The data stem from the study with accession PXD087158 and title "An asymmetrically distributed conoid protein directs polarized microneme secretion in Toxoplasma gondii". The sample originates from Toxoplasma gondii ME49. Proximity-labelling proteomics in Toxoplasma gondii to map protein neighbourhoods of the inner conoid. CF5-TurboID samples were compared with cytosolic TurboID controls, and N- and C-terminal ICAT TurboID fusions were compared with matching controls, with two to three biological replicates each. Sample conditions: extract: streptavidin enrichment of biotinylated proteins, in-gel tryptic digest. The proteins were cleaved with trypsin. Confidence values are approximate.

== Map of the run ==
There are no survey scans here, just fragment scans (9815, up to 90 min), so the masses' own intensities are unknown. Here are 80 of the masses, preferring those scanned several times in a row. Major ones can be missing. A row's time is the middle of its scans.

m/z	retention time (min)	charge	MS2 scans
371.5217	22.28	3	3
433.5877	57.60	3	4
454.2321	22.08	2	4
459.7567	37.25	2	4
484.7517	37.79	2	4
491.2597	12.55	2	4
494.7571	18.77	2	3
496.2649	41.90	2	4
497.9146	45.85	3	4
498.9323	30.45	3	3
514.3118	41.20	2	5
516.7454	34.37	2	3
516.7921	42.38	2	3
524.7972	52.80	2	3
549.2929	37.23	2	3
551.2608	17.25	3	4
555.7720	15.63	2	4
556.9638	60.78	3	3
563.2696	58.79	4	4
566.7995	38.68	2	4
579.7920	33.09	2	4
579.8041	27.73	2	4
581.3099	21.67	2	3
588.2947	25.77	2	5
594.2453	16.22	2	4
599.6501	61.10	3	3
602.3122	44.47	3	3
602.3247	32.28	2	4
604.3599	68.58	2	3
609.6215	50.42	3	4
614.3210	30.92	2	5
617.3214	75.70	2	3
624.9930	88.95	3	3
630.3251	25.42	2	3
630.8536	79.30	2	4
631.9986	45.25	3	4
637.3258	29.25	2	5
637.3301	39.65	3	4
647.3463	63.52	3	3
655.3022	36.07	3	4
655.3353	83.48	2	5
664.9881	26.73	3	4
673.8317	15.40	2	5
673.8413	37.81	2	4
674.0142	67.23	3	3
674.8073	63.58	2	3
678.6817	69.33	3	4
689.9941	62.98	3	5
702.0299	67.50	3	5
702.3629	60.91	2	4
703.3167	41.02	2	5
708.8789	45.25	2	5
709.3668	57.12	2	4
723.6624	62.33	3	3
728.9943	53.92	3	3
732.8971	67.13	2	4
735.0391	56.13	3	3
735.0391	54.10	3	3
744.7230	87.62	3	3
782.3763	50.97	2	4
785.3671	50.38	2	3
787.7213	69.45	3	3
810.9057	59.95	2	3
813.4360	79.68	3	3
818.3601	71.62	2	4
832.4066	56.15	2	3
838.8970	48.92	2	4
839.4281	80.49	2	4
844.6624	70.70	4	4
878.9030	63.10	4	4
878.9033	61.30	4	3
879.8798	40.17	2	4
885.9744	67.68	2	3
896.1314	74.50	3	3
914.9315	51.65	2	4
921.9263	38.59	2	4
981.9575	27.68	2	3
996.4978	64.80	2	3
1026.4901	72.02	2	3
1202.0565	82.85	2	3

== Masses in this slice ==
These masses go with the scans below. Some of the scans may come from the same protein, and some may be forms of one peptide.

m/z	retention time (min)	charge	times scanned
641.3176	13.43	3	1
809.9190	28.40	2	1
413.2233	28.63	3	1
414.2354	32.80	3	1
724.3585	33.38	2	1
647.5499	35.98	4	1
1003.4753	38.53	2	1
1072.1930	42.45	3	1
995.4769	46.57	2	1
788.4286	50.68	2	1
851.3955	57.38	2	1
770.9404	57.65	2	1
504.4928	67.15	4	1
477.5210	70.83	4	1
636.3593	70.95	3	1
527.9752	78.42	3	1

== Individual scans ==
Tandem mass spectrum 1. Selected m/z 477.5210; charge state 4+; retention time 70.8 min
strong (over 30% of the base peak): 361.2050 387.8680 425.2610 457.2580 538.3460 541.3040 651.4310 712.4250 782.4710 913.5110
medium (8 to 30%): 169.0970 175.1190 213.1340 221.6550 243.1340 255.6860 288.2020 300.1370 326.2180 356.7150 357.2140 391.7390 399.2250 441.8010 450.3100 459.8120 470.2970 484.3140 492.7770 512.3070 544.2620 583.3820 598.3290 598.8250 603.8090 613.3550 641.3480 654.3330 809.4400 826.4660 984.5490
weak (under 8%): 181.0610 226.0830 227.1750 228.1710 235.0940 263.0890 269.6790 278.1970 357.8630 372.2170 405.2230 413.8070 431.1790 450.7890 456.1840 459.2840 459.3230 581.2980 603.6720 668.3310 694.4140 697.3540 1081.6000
Rank 1: VKELLENPAMMLLHLR [0.99]
From: Dihydrolipoamide acetyltransferase component of pyruvate dehydrogenase complex (TGRH88_007270, A0A7J6KDQ1)
Annotation: y1 (175.1190), y2 (288.2020), y3 (425.2610), y3 2+ (213.1340), y4 (538.3460), y4 2+ (269.6790), y5 (651.4310), y5 2+ (326.2180), y6 (782.4710), y6 2+ (391.7390), y7 (913.5110), y7 2+ (457.2580), y8 (984.5490), y8 2+ (492.7770), y9 (1081.6000), y9 2+ (541.3040), y9 3+ (361.2050), y10 2+ (598.3290), b2 (228.1710), b3 (357.2140), b4 (470.2970), b5 (583.3820), b6 (712.4250), b6 2+ (356.7150), b7 (826.4660), y11-NH3 2+ (654.3330), b6-H2O (694.4140), b7-NH3 (809.4400), b7-NH3 2+ (405.2230), int PA (169.0970), int LL (227.1750), int MM-CO (235.0940), int EL (243.1340), int MM (263.0890), int PAM (300.1370), int PAMM (431.1790), int KELL (484.3140), int PAMML (544.2620), y10 2+ isotope (598.8250)

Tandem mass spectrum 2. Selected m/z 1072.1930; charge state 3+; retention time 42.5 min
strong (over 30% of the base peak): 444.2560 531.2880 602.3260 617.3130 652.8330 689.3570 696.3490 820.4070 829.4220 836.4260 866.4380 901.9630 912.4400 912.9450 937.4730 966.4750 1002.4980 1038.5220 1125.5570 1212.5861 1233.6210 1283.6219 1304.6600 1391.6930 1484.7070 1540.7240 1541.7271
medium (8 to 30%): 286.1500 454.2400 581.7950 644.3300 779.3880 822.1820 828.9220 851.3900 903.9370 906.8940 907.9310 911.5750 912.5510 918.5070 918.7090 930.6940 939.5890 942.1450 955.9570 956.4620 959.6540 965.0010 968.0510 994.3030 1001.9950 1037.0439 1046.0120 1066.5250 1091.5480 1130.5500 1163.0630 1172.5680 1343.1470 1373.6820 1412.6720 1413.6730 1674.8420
Rank 1: ERPAPVSEPQAAASPSVGAEASSTTFSASPATR [0.99]
From: Dihydrolipoamide acetyltransferase component of pyruvate dehydrogenase complex (TGRH88_007270, A0A7J6KDQ1)
Annotation: y4 (444.2560), y5 (531.2880), y6 (602.3260), y7 (689.3570), y8 (836.4260), y9 (937.4730), y10 (1038.5220), y11 (1125.5570), y12 (1212.5861), y13 (1283.6219), y14 (1412.6720), y16 (1540.7240), y17 2+ (820.4070), y19 2+ (912.4400), y20 2+ (955.9570), b2 (286.1500), b4 (454.2400), b8 (866.4380), b10 (1091.5480), b11 2+ (581.7950), b12 (1233.6210), b12 2+ (617.3130), b13 (1304.6600), b13 2+ (652.8330), b14 (1391.6930), b14 2+ (696.3490), b17 (1674.8420), b19 2+ (901.9630), b20 2+ (966.4750), b21 2+ (1001.9950), y19-NH3 2+ (903.9370), b14-H2O (1373.6820), b16-H2O 2+ (779.3880), b17-H2O 2+ (828.9220), b24-H2O 2+ (1130.5500), parent-NH3 3+ (1066.5250), b17-H2O 2+ isotope (829.4220), y19 2+ isotope (912.9450), y20 2+ isotope (956.4620), b21 2+ isotope (1002.4980), y14 isotope (1413.6730), y16 isotope (1541.7271)

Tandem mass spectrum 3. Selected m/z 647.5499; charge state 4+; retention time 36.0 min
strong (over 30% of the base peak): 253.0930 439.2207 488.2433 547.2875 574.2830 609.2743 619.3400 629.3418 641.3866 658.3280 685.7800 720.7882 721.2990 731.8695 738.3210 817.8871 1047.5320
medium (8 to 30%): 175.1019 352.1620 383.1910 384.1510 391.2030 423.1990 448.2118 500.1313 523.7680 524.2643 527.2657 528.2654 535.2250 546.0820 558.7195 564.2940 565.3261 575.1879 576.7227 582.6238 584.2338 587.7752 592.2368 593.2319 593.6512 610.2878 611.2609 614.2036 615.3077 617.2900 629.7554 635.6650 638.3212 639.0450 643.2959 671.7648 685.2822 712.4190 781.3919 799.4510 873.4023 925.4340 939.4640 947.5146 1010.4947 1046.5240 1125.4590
Rank 1: HDVAWESQGDFPAHASAPHVDASR [0.99]
From: Uncharacterized protein (TGME49_250700, A0A125YPU9)
Annotation: y4 (448.2118), y5 (547.2875), y7 (781.3919), y7 2+ (391.2030), y9 (939.4640), y10 (1010.4947), y11 2+ (574.2830), y11 3+ (383.1910), y13 2+ (658.3280), y13 3+ (439.2207), y14 2+ (731.8695), y14 3+ (488.2433), y16 2+ (817.8871), y18 2+ (925.4340), y18 3+ (617.2900), b2 (253.0930), b3 (352.1620), b4 (423.1990), b5 (609.2743), b6 (738.3210), b10 (1125.4590), y17-NH3 2+ (873.4023), parent-NH3 4+ (643.2959)

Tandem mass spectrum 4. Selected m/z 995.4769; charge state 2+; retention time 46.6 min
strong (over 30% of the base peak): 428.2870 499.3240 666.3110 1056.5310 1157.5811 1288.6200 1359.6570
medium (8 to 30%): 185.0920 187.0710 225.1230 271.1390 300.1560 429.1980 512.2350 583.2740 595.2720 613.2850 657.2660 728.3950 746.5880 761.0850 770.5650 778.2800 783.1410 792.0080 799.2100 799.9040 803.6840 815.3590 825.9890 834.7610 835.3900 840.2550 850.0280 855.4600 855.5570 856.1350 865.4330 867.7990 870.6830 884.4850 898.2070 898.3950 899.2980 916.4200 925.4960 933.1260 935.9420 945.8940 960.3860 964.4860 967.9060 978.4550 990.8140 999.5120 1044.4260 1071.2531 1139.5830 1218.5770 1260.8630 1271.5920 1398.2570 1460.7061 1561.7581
Rank 1: ELGETTAMTGDGVNDAPALK [0.99]
From: P-type Ca(2+) transporter (TGRH88_074790, A0A7J6K4B9)
Annotation: y4 (428.2870), y5 (499.3240), y7 (728.3950), y9 (884.4850), y10 (999.5120), y11 (1056.5310), y12 (1157.5811), y13 (1288.6200), y14 (1359.6570), y15 (1460.7061), y16 (1561.7581), b3 (300.1560), b4 (429.1980), y13-NH3 (1271.5920), b2-H2O (225.1230), b5-H2O (512.2350), b6-H2O (613.2850), b8-H2O (815.3590), int GE (187.0710), int GVN (271.1390)

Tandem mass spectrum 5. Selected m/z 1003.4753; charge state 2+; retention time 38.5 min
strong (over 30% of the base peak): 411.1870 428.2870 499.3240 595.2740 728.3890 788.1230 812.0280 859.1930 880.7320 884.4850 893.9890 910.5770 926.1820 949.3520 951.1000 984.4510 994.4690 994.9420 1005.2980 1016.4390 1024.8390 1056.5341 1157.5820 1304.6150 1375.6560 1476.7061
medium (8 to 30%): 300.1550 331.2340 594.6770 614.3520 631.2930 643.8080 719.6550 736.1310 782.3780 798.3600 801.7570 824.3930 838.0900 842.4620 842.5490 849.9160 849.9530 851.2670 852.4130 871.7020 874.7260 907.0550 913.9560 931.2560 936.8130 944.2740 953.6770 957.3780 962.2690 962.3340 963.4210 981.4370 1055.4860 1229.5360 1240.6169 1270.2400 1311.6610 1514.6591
Against scan 4, the neutral mass is about 16.00 Da heavier. Recurring here: that scan's b3, y4, y5, y7, y9, y11 and y12. Shifted by that mass: that scan's y13 to 1304.6150, y14 to 1375.6560, y15 to 1476.7061.
Rank 1: ELGETTAM[Oxidation]TGDGVNDAPALK [0.99]
From: P-type Ca(2+) transporter (TGRH88_074790, A0A7J6K4B9)
Annotation: y3 (331.2340), y4 (428.2870), y5 (499.3240), y6 (614.3520), y7 (728.3890), y9 (884.4850), y11 (1056.5341), y12 (1157.5820), y13 (1304.6150), y14 (1375.6560), y15 (1476.7061), b3 (300.1550), b6 (631.2930), y13-CH4SO (1240.6169), y13-H2O 2+ (643.8080), y14-CH4SO (1311.6610), b4-H2O (411.1870), b16-CH4SO (1514.6591), parent-H2O 2+ (994.4690)

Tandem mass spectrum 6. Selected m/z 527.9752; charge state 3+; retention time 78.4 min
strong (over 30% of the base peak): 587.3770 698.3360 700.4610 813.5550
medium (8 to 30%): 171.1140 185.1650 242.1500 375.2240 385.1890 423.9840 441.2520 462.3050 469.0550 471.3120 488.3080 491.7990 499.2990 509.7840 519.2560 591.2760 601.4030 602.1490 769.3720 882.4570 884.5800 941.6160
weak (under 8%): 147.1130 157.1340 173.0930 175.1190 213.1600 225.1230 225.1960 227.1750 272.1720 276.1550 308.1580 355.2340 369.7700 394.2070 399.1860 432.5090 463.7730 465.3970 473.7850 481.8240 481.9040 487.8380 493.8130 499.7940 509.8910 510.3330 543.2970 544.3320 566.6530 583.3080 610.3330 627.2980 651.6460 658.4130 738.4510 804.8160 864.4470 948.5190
Rank 1: LGEPTEAALLVLVEK [0.99]
From: P-type Ca(2+) transporter (TGRH88_074790, A0A7J6K4B9)
Annotation: y1 (147.1130), y2 (276.1550), y3 (375.2240), y4 (488.3080), y5 (587.3770), y6 (700.4610), y8 (884.5800), b2 (171.1140), b6 (627.2980), b7 (698.3360), b8 (769.3720), b9 (882.4570), b9-H2O (864.4470), int LV-CO (185.1650), int LV (213.1600), int LL (227.1750), int PTEA (399.1860), int PTEAAL (583.3080)

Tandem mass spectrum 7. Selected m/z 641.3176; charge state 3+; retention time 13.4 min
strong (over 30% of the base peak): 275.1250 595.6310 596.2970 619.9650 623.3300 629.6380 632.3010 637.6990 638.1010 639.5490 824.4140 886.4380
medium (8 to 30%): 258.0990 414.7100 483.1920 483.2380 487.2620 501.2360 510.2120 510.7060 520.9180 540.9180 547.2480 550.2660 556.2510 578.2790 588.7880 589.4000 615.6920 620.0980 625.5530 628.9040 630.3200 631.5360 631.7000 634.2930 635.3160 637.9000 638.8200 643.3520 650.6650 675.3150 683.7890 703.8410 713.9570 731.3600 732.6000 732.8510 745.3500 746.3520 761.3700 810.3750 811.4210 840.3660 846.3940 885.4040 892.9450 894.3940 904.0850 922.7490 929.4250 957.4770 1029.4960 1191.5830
Rank 1: HHGALGSAPHAGADGVPSQR [0.99]
From: Uncharacterized protein (TGME49_250700, A0A125YPU9)
Annotation: y4 (487.2620), y6 (643.3520), y9 (886.4380), y10 (957.4770), y12 (1191.5830), y12 2+ (596.2970), y15 2+ (703.8410), y18 2+ (824.4140), y19 2+ (892.9450), y19 3+ (595.6310), b2 (275.1250), b8 (731.3600), b9 2+ (414.7100), b10 2+ (483.2380), parent-H2O 3+ (635.3160)

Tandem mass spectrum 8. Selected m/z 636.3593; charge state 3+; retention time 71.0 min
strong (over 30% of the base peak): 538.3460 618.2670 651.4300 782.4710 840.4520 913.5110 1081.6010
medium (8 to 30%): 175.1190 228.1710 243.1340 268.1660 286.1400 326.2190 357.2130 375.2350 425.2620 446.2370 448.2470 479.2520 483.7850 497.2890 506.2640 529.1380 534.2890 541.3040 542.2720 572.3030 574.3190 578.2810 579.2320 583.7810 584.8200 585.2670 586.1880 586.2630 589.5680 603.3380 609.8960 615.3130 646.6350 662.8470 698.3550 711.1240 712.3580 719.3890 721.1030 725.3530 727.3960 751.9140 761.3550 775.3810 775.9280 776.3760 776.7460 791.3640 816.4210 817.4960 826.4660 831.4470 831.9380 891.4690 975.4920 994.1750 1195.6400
The same neutral mass as scan 1, in a different charge state and at about the same time. Shared peaks include that scan's y3, y4, y5, y5 2+, y6, y7, y9 and y9 2+.
Rank 1: VKELLENPAMMLLHLR [0.99]
From: Dihydrolipoamide acetyltransferase component of pyruvate dehydrogenase complex (TGRH88_007270, A0A7J6KDQ1)
Annotation: y1 (175.1190), y3 (425.2620), y4 (538.3460), y5 (651.4300), y5 2+ (326.2190), y6 (782.4710), y7 (913.5110), y9 (1081.6010), y9 2+ (541.3040), y10 (1195.6400), y11 2+ (662.8470), y12 2+ (719.3890), y13 2+ (775.9280), y14 2+ (840.4520), y15 3+ (603.3380), b2 (228.1710), b3 (357.2130), b7 (826.4660), y14-H2O 2+ (831.4470), y14-NH3 2+ (831.9380), int EL (243.1340)

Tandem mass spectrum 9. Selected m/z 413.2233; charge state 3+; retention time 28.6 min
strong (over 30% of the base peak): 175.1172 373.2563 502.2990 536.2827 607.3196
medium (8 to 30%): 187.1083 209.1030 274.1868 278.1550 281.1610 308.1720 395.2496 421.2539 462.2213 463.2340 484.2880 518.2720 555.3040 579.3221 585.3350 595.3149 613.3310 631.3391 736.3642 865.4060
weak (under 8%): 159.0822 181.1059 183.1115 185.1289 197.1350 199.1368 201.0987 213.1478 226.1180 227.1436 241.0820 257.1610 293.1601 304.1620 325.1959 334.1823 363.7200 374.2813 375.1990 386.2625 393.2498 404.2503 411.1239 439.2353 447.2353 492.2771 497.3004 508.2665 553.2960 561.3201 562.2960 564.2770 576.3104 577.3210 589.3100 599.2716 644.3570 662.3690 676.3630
Rank 1: AHVLDAEEVVR [0.99]
From: P-type Ca(2+) transporter (TGRH88_074790, A0A7J6K4B9)
Annotation: y1 (175.1172), y2 (274.1868), y3 (373.2563), y4 (502.2990), y5 (631.3391), b2 (209.1030), b3 (308.1720), b4 (421.2539), b5 (536.2827), b6 (607.3196), b6 2+ (304.1620), b7 (736.3642), b8 (865.4060), y2-NH3 (257.1610), y4-H2O (484.2880), y5-H2O (613.3310), b5-H2O (518.2720), b6-H2O (589.3100), a2 (181.1059), a6 (579.3221)

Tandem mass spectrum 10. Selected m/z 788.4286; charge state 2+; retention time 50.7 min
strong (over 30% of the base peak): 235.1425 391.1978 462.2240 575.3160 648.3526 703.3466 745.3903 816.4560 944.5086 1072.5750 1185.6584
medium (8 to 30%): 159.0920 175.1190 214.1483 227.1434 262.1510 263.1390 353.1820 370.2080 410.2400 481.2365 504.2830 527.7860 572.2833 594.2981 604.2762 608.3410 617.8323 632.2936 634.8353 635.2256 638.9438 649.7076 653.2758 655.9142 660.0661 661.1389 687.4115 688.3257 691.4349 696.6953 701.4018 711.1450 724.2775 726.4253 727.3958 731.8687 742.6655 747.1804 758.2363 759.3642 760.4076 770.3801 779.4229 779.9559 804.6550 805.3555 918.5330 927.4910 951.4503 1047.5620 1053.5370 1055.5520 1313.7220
Rank 1: YVQLQQLQLAESR [0.99]
From: Uncharacterized protein (TGME49_250700, A0A125YPU9)
Annotation: y1 (175.1190), y2 (262.1510), y4 (462.2240), y5 (575.3160), y7 (816.4560), y8 (944.5086), y9 (1072.5750), y11 (1313.7220), b2 (263.1390), b3 (391.1978), b4 (504.2830), b6 (760.4076), b10 (1185.6584), y8-NH3 (927.4910), y9-NH3 (1055.5520), y9-H2O 2+ (527.7860), y11-H2O 2+ (648.3526), a2 (235.1425), parent-H2O 2+ (779.4229), int QLQ (370.2080)

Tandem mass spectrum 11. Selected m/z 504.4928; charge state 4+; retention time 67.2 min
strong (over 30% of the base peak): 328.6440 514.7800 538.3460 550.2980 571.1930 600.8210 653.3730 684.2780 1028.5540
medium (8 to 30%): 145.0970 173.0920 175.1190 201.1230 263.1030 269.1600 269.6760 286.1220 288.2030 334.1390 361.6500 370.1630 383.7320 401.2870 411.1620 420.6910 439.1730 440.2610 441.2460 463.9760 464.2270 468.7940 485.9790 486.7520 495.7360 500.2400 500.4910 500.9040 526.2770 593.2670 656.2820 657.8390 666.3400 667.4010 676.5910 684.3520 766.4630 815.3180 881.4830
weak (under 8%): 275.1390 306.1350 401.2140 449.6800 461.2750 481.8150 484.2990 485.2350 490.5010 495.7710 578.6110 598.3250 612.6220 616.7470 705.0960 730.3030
Rank 1: SGHEC[Carbamidomethyl]LMTAFDLDHILR [0.99]
From: Uncharacterized protein (TGME49_250700, A0A125YPU9)
Annotation: y1 (175.1190), y2 (288.2030), y3 (401.2870), y4 (538.3460), y4 2+ (269.6760), y5 (653.3730), y6 (766.4630), y6 2+ (383.7320), y7 (881.4830), y7 2+ (441.2460), y8 (1028.5540), y8 2+ (514.7800), y9 2+ (550.2980), y10 2+ (600.8210), y11 2+ (666.3400), y14 3+ (578.6110), b4 (411.1620), b5 (571.1930), b6 (684.2780), b7 (815.3180), b8-H2O 2+ (449.6800), b13-H2O 2+ (730.3030), a6 (656.2820), parent-NH3 4+ (500.2400), int TA-CO (145.0970), int TA (173.0920), int FD (263.1030), int AFD (334.1390), parent-NH3 4+ isotope (500.4910)

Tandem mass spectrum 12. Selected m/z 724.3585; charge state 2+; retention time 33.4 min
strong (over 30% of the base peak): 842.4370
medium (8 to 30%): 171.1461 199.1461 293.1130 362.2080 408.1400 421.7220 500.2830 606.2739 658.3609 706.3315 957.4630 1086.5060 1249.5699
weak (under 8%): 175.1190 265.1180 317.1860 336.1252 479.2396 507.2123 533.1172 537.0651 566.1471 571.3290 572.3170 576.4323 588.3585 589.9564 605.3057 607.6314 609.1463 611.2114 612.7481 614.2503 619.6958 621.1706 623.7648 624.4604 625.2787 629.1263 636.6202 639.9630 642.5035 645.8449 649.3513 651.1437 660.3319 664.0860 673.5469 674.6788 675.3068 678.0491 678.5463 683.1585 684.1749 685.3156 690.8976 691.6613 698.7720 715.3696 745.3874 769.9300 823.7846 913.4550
Rank 1: VVYEDPSSAPIDR [0.99]
From: phenylalanine--tRNA ligase (TGME49_306960, S8EZ50)
Annotation: y1 (175.1190), y4 (500.2830), y7 (745.3874), y8 (842.4370), y8 2+ (421.7220), y9 (957.4630), y9 2+ (479.2396), y10 (1086.5060), y11 (1249.5699), b2 (199.1461), b3 (362.2080), b5 (606.2739), b6-H2O (685.3156), int YE-CO (265.1180), int YE (293.1130), int YED (408.1400), int VYED (507.2123)

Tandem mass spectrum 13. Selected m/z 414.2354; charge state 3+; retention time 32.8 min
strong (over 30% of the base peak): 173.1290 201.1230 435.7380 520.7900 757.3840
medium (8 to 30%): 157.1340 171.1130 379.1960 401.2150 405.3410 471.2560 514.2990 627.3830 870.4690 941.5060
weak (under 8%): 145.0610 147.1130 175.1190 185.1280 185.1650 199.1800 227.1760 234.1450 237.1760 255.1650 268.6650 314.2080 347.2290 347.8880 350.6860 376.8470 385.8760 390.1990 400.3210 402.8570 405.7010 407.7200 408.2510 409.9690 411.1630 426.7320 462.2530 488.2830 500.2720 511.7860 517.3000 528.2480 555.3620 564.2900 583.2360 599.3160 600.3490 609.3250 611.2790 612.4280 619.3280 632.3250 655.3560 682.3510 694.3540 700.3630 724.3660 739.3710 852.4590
Rank 1: SLVAIGTHDLSK [0.99]
From: phenylalanine--tRNA ligase (TGME49_306960, S8EZ50)
Annotation: y1 (147.1130), y2 (234.1450), y3 (347.2290), y4 (462.2530), y5 (599.3160), y6 (700.3630), y6 2+ (350.6860), y7 (757.3840), y7 2+ (379.1960), y8 (870.4690), y8 2+ (435.7380), y9 (941.5060), y9 2+ (471.2560), y10 2+ (520.7900), b2 (201.1230), y6-H2O (682.3510), y7-H2O (739.3710), y8-H2O (852.4590), y8-H2O 2+ (426.7320), y10-H2O 2+ (511.7860), a2 (173.1290), int AI-CO (157.1340), int VA (171.1130), int AI (185.1280), int GTHD (411.1630)

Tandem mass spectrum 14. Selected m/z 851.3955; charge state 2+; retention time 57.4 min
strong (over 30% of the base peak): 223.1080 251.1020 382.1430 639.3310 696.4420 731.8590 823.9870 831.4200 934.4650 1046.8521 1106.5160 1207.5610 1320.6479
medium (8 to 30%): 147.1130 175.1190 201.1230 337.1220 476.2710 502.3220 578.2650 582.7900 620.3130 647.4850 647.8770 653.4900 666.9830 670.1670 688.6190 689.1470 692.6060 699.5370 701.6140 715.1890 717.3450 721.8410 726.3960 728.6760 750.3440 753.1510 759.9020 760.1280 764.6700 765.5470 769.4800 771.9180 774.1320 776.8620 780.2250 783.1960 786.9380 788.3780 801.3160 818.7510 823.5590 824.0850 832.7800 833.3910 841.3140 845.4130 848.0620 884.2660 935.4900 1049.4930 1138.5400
Rank 1: SYMLTGDALNC[Carbamidomethyl]LSEK [0.99]
From: phenylalanine--tRNA ligase (TGME49_306960, S8EZ50)
Annotation: y1 (147.1130), y4 (476.2710), y6 (750.3440), y8 (934.4650), y9 (1049.4930), y10 (1106.5160), y11 (1207.5610), y12 (1320.6479), b2 (251.1020), b3 (382.1430), y7-H2O (845.4130), y13-H2O 2+ (717.3450), b5-H2O (578.2650), a2 (223.1080)

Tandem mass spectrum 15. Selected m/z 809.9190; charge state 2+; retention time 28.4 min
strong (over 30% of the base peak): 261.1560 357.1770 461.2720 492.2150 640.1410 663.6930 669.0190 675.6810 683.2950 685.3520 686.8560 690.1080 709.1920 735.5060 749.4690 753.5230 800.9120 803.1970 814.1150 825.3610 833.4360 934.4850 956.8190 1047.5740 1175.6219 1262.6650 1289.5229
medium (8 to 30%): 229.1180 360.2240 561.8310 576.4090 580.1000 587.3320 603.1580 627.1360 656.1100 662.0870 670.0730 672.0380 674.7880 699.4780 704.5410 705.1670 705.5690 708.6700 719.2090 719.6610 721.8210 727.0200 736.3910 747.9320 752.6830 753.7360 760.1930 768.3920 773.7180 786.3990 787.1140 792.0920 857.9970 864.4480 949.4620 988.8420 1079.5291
Rank 1: VEQSQLTGESVTVNK [0.99]
From: P-type Ca(2+) transporter (TGRH88_074790, A0A7J6K4B9)
Annotation: y2 (261.1560), y3 (360.2240), y4 (461.2720), y8 (833.4360), y9 (934.4850), y10 (1047.5740), y11 (1175.6219), y12 (1262.6650), b2 (229.1180), b3 (357.1770), b6 (685.3520), b7 (786.3990), y13-H2O 2+ (686.8560), b7-H2O (768.3920), parent-H2O 2+ (800.9120)

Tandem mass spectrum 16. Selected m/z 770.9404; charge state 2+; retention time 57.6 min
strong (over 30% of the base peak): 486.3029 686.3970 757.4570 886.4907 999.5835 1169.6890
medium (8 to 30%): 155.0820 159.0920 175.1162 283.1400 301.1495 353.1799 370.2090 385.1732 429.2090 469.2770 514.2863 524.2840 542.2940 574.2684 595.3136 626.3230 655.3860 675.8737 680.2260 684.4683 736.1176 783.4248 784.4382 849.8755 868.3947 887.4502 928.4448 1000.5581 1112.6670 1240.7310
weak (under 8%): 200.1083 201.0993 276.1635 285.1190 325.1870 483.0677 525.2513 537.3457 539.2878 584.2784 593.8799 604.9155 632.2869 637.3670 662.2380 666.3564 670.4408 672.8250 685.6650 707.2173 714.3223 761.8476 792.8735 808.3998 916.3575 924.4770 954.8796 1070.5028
Rank 1: ATQAGILEASIPITR [0.99]
From: phenylalanine--tRNA ligase (TGME49_306960, S8EZ50)
Annotation: y1 (175.1162), y2 (276.1635), y4 (486.3029), y7 (757.4570), y8 (886.4907), y9 (999.5835), y10 (1112.6670), y11 (1169.6890), y12 (1240.7310), b3 (301.1495), b5 (429.2090), b6 (542.2940), y4-NH3 (469.2770), b2-H2O (155.0820), b3-H2O (283.1400), b6-H2O (524.2840), b7-H2O (637.3670), b10-H2O (924.4770), int QAGI (370.2090)

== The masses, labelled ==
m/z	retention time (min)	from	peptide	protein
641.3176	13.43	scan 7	HHGALGSAPHAGADGVPSQR	Uncharacterized protein (A0A125YPU9)
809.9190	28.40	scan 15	VEQSQLTGESVTVNK	P-type Ca(2+) transporter (A0A7J6K4B9)
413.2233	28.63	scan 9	AHVLDAEEVVR	P-type Ca(2+) transporter (A0A7J6K4B9)
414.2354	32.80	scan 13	SLVAIGTHDLSK	phenylalanine--tRNA ligase (S8EZ50)
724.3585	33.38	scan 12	VVYEDPSSAPIDR	phenylalanine--tRNA ligase (S8EZ50)
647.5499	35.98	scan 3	HDVAWESQGDFPAHASAPHVDASR	Uncharacterized protein (A0A125YPU9)
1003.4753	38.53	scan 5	ELGETTAM[Oxidation]TGDGVNDAPALK	P-type Ca(2+) transporter (A0A7J6K4B9)
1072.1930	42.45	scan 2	ERPAPVSEPQAAASPSVGAEASSTTFSASPATR	Dihydrolipoamide acetyltransferase component of pyruvate dehydrogenase complex (A0A7J6KDQ1)
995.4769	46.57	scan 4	ELGETTAMTGDGVNDAPALK	P-type Ca(2+) transporter (A0A7J6K4B9)
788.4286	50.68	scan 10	YVQLQQLQLAESR	Uncharacterized protein (A0A125YPU9)
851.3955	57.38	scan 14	SYMLTGDALNC[Carbamidomethyl]LSEK	phenylalanine--tRNA ligase (S8EZ50)
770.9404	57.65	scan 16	ATQAGILEASIPITR	phenylalanine--tRNA ligase (S8EZ50)
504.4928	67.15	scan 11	SGHEC[Carbamidomethyl]LMTAFDLDHILR	Uncharacterized protein (A0A125YPU9)
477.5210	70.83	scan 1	VKELLENPAMMLLHLR	Dihydrolipoamide acetyltransferase component of pyruvate dehydrogenase complex (A0A7J6KDQ1)
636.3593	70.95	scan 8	VKELLENPAMMLLHLR	Dihydrolipoamide acetyltransferase component of pyruvate dehydrogenase complex (A0A7J6KDQ1)
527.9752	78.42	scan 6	LGEPTEAALLVLVEK	P-type Ca(2+) transporter (A0A7J6K4B9)

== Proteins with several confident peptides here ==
- Scans 1, 2 and 8: 2 peptides of Dihydrolipoamide acetyltransferase component of pyruvate dehydrogenase complex (TGRH88_007270, A0A7J6KDQ1). These scans cover residues 163-195 and 495-510 of its 510 residues.
- Scans 3, 7, 10 and 11: 4 peptides of Uncharacterized protein (TGME49_250700, A0A125YPU9). These scans cover residues 62-85, 703-719, 746-765 and 1146-1158 of its 1509 residues.
- Scans 4, 5, 6, 9 and 15: 4 peptides of P-type Ca(2+) transporter (TGRH88_074790, A0A7J6K4B9). These scans cover residues 131-141, 301-315, 573-587 and 844-863 of its 1179 residues.
- Scans 12, 13, 14 and 16: 4 peptides of phenylalanine--tRNA ligase (TGME49_306960, S8EZ50). These scans cover residues 143-154, 277-289, 356-370 and 397-411 of its 675 residues.